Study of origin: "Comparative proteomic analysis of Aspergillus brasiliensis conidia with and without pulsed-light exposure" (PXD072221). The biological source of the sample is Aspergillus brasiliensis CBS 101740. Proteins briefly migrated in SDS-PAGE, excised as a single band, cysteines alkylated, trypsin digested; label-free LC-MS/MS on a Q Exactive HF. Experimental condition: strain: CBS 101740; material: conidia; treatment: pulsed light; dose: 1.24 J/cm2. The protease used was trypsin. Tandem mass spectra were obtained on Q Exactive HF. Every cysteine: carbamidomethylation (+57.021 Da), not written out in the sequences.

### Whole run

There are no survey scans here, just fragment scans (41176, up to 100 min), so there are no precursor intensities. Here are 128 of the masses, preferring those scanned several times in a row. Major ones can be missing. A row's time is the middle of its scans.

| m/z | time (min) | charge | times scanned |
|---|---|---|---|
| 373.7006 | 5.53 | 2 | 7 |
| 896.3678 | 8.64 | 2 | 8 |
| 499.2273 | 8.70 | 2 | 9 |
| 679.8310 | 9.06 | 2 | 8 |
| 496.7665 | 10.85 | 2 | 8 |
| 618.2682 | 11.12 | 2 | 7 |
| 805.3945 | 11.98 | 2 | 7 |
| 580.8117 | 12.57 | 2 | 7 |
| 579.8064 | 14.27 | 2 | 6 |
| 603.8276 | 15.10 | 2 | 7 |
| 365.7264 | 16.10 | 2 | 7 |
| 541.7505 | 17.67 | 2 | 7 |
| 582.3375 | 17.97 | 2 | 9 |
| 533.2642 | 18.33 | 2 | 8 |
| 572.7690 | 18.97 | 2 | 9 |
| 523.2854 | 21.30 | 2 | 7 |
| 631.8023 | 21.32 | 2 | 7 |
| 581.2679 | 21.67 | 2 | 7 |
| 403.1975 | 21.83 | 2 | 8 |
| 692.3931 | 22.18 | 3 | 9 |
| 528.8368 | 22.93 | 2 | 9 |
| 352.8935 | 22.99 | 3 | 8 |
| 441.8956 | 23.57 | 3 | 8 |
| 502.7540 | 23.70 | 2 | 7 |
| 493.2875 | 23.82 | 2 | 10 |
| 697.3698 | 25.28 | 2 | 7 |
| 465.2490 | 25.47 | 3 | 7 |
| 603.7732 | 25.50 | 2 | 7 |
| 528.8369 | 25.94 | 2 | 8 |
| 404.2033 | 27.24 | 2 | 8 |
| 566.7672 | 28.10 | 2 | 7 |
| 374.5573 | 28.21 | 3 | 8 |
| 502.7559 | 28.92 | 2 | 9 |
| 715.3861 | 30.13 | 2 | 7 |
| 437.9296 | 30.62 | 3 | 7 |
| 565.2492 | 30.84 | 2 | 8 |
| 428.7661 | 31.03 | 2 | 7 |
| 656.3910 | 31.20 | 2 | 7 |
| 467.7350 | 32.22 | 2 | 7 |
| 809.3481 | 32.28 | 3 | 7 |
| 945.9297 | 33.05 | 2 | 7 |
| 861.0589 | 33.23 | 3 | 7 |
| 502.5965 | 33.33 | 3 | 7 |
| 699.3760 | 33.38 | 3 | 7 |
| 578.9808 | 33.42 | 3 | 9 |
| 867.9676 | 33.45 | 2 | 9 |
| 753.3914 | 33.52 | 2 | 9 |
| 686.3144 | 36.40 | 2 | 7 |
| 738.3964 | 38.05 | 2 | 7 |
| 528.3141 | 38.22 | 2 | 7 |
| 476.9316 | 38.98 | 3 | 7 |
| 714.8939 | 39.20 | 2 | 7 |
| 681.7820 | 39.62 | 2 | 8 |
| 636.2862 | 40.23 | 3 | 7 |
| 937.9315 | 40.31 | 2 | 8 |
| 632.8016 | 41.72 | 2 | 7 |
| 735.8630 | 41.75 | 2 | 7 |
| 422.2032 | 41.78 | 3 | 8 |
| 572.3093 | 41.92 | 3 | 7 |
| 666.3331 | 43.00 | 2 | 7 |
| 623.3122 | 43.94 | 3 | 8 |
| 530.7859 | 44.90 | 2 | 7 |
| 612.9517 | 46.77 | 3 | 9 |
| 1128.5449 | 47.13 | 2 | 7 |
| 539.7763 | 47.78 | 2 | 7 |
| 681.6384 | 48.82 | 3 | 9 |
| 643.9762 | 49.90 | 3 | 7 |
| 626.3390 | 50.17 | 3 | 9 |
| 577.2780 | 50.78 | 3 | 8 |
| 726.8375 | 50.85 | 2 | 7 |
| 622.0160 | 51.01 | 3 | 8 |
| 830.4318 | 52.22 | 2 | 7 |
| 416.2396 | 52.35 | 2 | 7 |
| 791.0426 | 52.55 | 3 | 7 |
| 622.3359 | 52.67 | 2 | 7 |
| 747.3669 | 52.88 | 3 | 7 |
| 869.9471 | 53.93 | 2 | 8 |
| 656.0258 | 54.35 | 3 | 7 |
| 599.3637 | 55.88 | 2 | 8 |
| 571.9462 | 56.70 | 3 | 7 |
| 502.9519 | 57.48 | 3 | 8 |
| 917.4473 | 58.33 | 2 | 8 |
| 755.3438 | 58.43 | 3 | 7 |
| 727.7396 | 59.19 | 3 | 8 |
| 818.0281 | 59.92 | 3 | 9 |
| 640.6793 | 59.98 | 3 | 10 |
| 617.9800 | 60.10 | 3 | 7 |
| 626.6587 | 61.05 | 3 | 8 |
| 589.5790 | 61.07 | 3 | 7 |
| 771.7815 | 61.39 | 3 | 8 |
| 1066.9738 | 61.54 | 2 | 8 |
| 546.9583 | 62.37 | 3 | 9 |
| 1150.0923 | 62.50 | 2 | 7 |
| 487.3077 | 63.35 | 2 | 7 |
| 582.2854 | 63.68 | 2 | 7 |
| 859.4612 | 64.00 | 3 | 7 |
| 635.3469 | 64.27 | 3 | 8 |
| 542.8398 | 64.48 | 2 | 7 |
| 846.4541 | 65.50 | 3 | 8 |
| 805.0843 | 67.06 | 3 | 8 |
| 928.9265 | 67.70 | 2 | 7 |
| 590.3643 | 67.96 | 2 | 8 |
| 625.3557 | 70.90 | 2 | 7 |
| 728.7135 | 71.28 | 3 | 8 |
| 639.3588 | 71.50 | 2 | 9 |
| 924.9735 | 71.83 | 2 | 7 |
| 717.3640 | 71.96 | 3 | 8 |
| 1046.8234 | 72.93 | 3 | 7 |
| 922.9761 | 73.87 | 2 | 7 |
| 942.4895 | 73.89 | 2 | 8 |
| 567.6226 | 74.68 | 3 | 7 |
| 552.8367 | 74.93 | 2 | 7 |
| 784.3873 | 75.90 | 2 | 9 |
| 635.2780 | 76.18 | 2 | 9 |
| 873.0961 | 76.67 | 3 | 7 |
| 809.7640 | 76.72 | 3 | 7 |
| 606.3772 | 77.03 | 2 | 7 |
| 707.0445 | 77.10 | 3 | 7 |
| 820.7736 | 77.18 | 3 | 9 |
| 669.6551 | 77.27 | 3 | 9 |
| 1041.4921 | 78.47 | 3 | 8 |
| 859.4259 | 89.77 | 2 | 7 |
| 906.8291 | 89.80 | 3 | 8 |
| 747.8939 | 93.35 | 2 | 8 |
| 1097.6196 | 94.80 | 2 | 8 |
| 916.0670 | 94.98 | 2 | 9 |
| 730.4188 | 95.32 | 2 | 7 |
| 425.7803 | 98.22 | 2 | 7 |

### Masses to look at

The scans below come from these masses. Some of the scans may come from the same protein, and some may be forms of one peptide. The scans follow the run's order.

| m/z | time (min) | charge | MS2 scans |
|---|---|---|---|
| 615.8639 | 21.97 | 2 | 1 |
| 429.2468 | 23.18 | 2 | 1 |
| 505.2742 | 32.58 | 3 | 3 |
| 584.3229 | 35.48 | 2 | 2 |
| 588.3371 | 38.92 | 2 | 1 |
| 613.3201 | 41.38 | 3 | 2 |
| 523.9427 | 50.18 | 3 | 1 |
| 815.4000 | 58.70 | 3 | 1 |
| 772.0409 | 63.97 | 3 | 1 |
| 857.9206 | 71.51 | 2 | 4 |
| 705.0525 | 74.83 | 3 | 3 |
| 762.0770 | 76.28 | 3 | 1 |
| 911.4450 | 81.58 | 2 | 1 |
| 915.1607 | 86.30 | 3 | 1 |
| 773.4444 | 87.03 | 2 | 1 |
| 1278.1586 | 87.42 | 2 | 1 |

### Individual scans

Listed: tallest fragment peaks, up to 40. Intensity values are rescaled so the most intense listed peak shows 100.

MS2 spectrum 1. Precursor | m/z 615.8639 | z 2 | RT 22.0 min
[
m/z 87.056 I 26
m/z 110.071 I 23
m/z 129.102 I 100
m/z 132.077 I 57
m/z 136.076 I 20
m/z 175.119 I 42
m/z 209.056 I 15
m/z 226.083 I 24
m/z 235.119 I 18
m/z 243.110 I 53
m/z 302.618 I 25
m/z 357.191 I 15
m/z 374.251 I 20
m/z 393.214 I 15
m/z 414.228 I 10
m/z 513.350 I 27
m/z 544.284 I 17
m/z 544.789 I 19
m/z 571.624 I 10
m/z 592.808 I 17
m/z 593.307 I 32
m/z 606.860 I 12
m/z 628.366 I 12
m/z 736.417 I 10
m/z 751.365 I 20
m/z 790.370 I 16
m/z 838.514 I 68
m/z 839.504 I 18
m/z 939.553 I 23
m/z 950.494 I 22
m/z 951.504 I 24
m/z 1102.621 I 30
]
ID: KYTPLDLRPK (confident, 99%)
Source protein: 60S ribosomal protein L35 (ASPBRDRAFT_29073, A0A1L9UQG0)
Peak labels:
ion	m/z
y1-18	129.102
y7	838.514
y9	1102.621
y4	513.350
y8	939.553
Y immonium	136.076
b3	393.214
parent-18^2	606.860
y5	628.366

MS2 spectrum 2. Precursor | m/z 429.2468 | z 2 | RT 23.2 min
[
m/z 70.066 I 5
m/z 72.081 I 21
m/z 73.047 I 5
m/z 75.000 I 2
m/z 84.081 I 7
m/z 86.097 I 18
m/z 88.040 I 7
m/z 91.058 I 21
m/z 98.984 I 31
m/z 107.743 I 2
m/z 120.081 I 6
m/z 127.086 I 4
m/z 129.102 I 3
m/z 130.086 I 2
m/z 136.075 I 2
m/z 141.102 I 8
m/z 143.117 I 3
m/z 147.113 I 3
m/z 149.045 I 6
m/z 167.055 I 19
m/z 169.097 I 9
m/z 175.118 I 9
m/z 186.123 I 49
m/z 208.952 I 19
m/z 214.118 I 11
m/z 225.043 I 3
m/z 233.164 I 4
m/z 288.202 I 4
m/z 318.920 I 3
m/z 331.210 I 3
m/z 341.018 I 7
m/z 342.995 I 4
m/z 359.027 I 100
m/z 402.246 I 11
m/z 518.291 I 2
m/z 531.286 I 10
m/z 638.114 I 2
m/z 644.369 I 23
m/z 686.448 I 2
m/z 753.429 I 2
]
ID: NVLEAGVR (confident, 98%)
Source protein: 3-isopropylmalate dehydrogenase (ASPBRDRAFT_39306, A0A1L9URB3)
Peak labels:
ion	m/z
a2	186.123
y6	644.369
V immonium	72.081
L/I immonium	86.097
b2	214.118
y4	402.246
y5	531.286
y1	175.118
y3	331.210

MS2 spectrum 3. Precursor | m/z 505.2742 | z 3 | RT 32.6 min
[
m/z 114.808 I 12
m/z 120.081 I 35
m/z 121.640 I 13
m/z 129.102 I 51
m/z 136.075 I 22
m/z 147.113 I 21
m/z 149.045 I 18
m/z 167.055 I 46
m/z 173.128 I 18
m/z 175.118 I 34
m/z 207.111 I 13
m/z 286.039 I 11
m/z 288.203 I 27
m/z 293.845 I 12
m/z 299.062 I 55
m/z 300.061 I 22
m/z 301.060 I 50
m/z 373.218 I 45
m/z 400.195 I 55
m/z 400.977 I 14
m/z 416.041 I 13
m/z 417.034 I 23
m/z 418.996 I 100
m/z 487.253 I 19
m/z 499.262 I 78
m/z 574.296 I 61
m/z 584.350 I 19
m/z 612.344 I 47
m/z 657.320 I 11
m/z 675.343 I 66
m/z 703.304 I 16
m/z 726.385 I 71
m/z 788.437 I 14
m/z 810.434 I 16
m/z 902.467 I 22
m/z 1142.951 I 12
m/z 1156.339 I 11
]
ID: RAGDVLNLTSNPTR (confident, 99%)
Source protein: UDP-glucose 4-epimerase (ASPBRDRAFT_190464, A0A1L9UZN8)
Peak labels:
ion	m/z
b5	499.262
b7	726.385
y6	675.343
y5	574.296
b4	400.195
b6	612.344
y3	373.218
y1	175.118
y8	902.467
a6	584.350
y4	487.253
y7	788.437
y6-18	657.320

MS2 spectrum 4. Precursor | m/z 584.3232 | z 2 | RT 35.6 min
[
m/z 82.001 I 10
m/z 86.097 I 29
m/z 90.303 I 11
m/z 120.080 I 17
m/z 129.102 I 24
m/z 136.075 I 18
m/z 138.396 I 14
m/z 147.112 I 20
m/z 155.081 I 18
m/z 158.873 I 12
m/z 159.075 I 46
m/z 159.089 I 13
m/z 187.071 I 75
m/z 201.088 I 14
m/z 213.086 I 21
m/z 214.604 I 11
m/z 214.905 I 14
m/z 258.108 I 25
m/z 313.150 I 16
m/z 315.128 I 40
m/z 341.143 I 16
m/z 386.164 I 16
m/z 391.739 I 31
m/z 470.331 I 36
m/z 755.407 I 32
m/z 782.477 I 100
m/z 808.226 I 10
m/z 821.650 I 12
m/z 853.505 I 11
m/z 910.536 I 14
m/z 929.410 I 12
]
ID: DAAGAPNTPILK (confident, 99%)
Source protein: GPR/FUN34 family protein (ASPBRDRAFT_54685, A0A1L9UMF5)
Peak labels:
ion	m/z
y7	782.477
b2	187.071
a2	159.075
b4	315.128
y4	470.331
y7^2	391.739
L/I immonium	86.097
b3	258.108
y1-18	129.102
y1	147.112
internal-PNT	313.150
b5	386.164
y9	910.536
y8	853.505

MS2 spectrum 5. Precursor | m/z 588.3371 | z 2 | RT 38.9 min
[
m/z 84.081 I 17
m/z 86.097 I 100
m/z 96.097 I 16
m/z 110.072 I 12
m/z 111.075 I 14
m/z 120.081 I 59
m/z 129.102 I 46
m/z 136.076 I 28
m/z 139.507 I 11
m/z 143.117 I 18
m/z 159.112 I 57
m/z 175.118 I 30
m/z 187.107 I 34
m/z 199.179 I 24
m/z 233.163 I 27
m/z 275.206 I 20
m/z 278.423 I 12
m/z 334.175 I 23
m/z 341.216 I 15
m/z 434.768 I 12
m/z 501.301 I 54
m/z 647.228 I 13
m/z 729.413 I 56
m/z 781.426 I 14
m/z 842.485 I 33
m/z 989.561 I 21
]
ID: SVFIIDPEKK (confident, 99%)
Source protein: Thioredoxin domain-containing protein (ASPBRDRAFT_112203, A0A1L9V2A2)
Peak labels:
ion	m/z
L/I immonium	86.097
F immonium	120.081
a2	159.112
y6	729.413
y4	501.301
y1-18	129.102
b2	187.107
y7	842.485
b3	334.175
y8	989.561
y2	275.206
K-17 immonium	84.081

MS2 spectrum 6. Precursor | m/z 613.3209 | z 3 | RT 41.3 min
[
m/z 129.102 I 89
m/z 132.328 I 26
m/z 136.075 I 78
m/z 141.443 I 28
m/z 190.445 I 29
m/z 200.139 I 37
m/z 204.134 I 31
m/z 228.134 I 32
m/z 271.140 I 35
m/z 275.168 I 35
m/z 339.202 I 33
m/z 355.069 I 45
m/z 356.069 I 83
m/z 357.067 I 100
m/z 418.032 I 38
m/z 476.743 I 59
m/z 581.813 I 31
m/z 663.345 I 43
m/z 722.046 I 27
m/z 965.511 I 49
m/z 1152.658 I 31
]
ID: VNGIYEPIHGSAPDIAGK (probable, 90%)
Source protein: 3-isopropylmalate dehydrogenase (ASPBRDRAFT_39306, A0A1L9URB3)
Peak labels:
ion	m/z
y1-18	129.102
Y immonium	136.075
y10^2	476.743
y3	275.168
b3	271.140
y12^2	581.813
y2	204.134

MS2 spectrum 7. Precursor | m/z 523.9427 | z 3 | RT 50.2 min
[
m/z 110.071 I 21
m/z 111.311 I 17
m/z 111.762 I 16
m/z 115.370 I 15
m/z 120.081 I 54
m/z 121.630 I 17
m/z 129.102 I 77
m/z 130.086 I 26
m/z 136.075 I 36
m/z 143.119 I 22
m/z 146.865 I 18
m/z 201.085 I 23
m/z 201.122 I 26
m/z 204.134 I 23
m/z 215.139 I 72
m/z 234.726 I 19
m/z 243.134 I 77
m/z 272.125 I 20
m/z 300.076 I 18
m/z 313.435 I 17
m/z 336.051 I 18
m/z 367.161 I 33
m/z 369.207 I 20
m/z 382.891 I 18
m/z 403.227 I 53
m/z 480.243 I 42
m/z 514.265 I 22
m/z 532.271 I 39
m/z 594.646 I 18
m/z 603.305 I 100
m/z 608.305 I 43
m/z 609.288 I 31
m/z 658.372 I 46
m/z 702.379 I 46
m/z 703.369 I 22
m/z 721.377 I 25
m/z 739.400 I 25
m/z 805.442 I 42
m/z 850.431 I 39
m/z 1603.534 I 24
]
ID: QPSALEIEVAEAQGK (confident, 99%)
Source protein: Flavodoxin-like domain-containing protein (ASPBRDRAFT_40184, A0A1L9UTN1)
Peak labels:
ion	m/z
y6	603.305
internal-LE	243.134
y1-18	129.102
internal-LE-28	215.139
y4	403.227
y7	702.379
b6-18	608.305
b5-17	480.243
y5	532.271
b8-18	850.431
b4-17	367.161
b6-17	609.288
y1-17	130.086
y14^2	721.377
b7	739.400
y2	204.134
internal-AE	201.085
y5-18	514.265
internal-AEA	272.125

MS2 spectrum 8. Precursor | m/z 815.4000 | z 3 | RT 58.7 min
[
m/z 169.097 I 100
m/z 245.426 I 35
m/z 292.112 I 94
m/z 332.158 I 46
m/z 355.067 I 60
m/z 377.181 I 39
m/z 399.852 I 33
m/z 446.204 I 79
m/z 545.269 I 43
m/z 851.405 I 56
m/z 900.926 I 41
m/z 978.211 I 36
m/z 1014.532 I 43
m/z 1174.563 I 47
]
ID: PAYNVVVFAGDHCGPEVTAEAIK (probable, 90%)
Source protein: 3-isopropylmalate dehydrogenase (ASPBRDRAFT_39306, A0A1L9URB3)
Peak labels:
ion	m/z
b2	169.097
b4	446.204
y16^2	851.405
y11	1174.563
b3	332.158
b5	545.269
y10	1014.532
y17^2	900.926
internal-YNV	377.181

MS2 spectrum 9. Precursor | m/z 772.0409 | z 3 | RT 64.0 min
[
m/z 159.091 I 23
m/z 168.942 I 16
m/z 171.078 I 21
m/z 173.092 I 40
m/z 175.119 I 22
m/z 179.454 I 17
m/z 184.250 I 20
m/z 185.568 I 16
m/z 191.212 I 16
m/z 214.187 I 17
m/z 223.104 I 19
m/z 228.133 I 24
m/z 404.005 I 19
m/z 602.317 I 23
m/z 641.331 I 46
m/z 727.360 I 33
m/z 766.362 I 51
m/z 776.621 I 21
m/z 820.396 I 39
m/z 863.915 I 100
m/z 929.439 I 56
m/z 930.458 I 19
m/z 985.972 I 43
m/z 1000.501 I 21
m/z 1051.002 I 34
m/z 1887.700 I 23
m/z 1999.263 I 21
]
ID: no confident match

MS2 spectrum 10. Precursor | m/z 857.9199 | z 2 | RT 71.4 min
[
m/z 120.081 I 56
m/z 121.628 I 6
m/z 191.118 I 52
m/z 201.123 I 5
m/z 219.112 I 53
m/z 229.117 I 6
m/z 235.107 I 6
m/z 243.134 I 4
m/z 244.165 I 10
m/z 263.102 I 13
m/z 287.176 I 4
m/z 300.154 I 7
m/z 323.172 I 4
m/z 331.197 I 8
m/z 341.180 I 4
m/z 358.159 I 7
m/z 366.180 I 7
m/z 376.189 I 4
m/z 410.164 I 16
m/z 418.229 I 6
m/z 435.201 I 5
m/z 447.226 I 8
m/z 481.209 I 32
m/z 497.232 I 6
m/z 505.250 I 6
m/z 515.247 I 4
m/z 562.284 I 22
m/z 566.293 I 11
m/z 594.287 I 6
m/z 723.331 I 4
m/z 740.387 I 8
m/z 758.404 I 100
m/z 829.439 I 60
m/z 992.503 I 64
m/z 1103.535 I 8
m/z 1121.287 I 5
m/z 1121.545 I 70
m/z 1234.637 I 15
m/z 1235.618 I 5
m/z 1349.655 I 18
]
ID: DIHSLCLTNSHVYR (possible, 60%)
Source protein: Uncharacterized protein (ASPBRDRAFT_139518, A0A1L9U237), if the peptide is right
Peak labels:
ion	m/z
y11	1349.655
b5	566.293
b3	366.180
b2	229.117
b4-18	435.201
a2	201.123

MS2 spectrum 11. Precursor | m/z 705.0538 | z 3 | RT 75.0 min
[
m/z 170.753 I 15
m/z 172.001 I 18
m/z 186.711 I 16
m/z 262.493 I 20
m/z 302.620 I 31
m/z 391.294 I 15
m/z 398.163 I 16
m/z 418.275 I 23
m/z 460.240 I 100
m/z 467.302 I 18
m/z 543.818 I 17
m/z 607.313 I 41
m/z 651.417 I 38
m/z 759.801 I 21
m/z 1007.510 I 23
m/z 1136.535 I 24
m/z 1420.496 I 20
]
ID: AIKGPLAIAAAETDAIFPSEK (probable, 90%)
Source protein: Dienelactone hydrolase domain-containing protein (ASPBRDRAFT_26792, A0A1L9UXA9)
Peak labels:
ion	m/z
y4	460.240
y5	607.313
b7	651.417
y10	1136.535
y9	1007.510
b9^2	418.275
b5	467.302

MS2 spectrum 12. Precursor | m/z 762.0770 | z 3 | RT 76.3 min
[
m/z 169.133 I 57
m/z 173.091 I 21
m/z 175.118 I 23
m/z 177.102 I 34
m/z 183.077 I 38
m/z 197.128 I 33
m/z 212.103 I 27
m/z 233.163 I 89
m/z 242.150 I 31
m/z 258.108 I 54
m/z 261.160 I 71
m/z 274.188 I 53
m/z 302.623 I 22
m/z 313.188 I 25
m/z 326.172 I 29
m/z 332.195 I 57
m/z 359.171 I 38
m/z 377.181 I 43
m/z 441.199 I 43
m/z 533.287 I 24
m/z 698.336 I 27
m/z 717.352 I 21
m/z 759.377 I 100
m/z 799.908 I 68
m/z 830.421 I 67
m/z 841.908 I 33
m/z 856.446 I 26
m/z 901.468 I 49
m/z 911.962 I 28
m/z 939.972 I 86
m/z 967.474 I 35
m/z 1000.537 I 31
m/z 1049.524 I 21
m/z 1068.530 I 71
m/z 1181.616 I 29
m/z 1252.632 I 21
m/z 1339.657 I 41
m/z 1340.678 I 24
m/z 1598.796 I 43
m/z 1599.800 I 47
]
ID: IFALQIPDEEKVAIDVNDVR (confident, 99%)
Source protein: tRNA-binding domain-containing protein (ASPBRDRAFT_48399, A0A1L9U5C9)
Peak labels:
ion	m/z
a2	233.163
b2	261.160
y14^2	799.908
y7	830.421
b3	332.195
y2	274.188
y8	901.468
y14 iso1	1599.800
y14	1598.796
y9	1000.537
internal-IPD	326.172
y16-17^2	911.962
internal-PDEEKV	698.336
y15^2	856.446
internal-ALQ	313.188
y1	175.118
y6	717.352

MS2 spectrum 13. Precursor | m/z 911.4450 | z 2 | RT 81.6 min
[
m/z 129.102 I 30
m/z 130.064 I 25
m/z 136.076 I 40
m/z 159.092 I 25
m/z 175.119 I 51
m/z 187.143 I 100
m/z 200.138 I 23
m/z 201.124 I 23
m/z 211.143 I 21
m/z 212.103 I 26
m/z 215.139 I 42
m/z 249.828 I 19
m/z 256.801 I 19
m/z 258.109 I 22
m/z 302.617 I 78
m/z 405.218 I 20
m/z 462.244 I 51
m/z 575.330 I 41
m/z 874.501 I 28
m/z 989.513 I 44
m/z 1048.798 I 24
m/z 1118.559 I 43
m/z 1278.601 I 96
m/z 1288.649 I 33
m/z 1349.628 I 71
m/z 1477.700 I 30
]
ID: TLEQACEDLWLWTR selected as M+1 (probable, 90%)
Source protein: UDP-glucose 4-epimerase (ASPBRDRAFT_190464, A0A1L9UZN8)
Peak labels:
ion	m/z
a2	187.143
y9	1278.601
y10	1349.628
y3	462.244
y1	175.119
y7	989.513
y8	1118.559
b2	215.139
y4	575.330
y11	1477.700
y6	874.501
W immonium	159.092
internal-EQ	258.109

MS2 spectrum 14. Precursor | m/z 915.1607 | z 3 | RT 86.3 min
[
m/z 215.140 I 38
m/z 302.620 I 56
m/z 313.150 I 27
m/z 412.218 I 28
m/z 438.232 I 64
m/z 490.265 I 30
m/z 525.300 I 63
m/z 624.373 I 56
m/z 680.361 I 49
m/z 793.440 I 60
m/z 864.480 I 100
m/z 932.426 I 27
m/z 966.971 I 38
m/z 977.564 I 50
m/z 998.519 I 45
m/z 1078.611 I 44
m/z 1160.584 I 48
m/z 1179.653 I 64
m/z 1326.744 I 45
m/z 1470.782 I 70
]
ID: PAGSVLVTGGTGYIGSFTTLALLEAGYK (confident, 99%)
Source protein: UDP-glucose 4-epimerase (ASPBRDRAFT_190464, A0A1L9UZN8)
Peak labels:
ion	m/z
y8	864.480
y14	1470.782
y4	438.232
y11	1179.653
b6	525.300
y7	793.440
b7	624.373
y9	977.564
y6	680.361
b13	1160.584
y12	1326.744
y10	1078.611
internal-TL	215.140
b5	412.218
b4	313.150

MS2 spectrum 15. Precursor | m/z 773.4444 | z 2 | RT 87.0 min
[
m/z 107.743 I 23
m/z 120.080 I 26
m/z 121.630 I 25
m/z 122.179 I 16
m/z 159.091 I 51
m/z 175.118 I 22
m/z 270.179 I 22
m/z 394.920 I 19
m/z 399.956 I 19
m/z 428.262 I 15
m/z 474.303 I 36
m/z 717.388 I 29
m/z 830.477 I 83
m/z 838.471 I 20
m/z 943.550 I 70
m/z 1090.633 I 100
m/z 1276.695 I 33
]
ID: IGVWFILQDLSVR (confident, 99%)
Source protein: Velvet complex subunit B (ASPBRDRAFT_119931, A0A1L9UTC7)
Peak labels:
ion	m/z
y9	1090.633
y7	830.477
y8	943.550
W immonium	159.091
y4	474.303
y10	1276.695
y6	717.388
F immonium	120.080
y1	175.118
b3	270.179

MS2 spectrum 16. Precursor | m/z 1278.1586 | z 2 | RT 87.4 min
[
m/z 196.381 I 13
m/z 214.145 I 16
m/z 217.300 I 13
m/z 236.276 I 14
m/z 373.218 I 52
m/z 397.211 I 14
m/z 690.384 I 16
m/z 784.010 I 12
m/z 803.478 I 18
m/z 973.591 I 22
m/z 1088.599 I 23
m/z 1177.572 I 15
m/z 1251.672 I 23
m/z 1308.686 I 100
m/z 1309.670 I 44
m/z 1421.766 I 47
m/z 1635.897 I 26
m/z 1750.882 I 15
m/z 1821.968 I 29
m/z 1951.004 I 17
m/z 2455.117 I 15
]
ID: SSYPVAEADTLLGYDAVLFGIPTR (probable, 90%)
Source protein: Flavodoxin-like domain-containing protein (ASPBRDRAFT_40184, A0A1L9UTN1)
Peak labels:
ion	m/z
y12	1308.686
y3	373.218
y13	1421.766
y17	1821.968
y15	1635.897
y10	1088.599
y11	1251.672
y9	973.591
y7	803.478
y18	1951.004
y6	690.384

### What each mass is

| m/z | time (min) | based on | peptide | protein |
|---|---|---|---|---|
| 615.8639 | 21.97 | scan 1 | KYTPLDLRPK | 60S ribosomal protein L35 (A0A1L9UQG0) |
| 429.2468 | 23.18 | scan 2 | NVLEAGVR | 3-isopropylmalate dehydrogenase (A0A1L9URB3) |
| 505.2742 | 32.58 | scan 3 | RAGDVLNLTSNPTR | UDP-glucose 4-epimerase (A0A1L9UZN8) |
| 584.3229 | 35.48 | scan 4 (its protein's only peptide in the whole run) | DAAGAPNTPILK | GPR/FUN34 family protein (A0A1L9UMF5) (rests on one peptide) |
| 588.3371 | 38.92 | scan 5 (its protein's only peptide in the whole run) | SVFIIDPEKK | Thioredoxin domain-containing protein (A0A1L9V2A2) (rests on one peptide) |
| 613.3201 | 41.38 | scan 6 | VNGIYEPIHGSAPDIAGK | 3-isopropylmalate dehydrogenase (A0A1L9URB3) |
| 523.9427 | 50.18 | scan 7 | QPSALEIEVAEAQGK | Flavodoxin-like domain-containing protein (A0A1L9UTN1) |
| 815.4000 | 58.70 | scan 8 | PAYNVVVFAGDHCGPEVTAEAIK | 3-isopropylmalate dehydrogenase (A0A1L9URB3) |
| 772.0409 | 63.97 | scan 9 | unassigned | - |
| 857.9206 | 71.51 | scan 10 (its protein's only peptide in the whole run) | DIHSLCLTNSHVYR (uncertain) | Uncharacterized protein (A0A1L9U237), if the peptide is right (rests on one peptide) |
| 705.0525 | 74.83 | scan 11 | AIKGPLAIAAAETDAIFPSEK | Dienelactone hydrolase domain-containing protein (A0A1L9UXA9) |
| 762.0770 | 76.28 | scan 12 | IFALQIPDEEKVAIDVNDVR | tRNA-binding domain-containing protein (A0A1L9U5C9) |
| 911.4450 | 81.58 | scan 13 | TLEQACEDLWLWTR selected as M+1 | UDP-glucose 4-epimerase (A0A1L9UZN8) |
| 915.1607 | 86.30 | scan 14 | PAGSVLVTGGTGYIGSFTTLALLEAGYK | UDP-glucose 4-epimerase (A0A1L9UZN8) |
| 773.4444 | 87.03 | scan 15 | IGVWFILQDLSVR | Velvet complex subunit B (A0A1L9UTC7) |
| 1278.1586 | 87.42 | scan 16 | SSYPVAEADTLLGYDAVLFGIPTR | Flavodoxin-like domain-containing protein (A0A1L9UTN1) |

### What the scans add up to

- Scans 2, 6 and 8: 3 peptides of 3-isopropylmalate dehydrogenase (ASPBRDRAFT_39306, A0A1L9URB3). These scans cover residues 2-24, 280-297 and 332-339 of its 365 residues.
- Scans 3, 13 and 14: 3 peptides of UDP-glucose 4-epimerase (ASPBRDRAFT_190464, A0A1L9UZN8). These scans cover residues 2-29, 313-326 and 338-351 of its 371 residues.
- Scans 7 and 16: 2 peptides of Flavodoxin-like domain-containing protein (ASPBRDRAFT_40184, A0A1L9UTN1). These scans cover residues 57-80 and 177-191 of its 203 residues.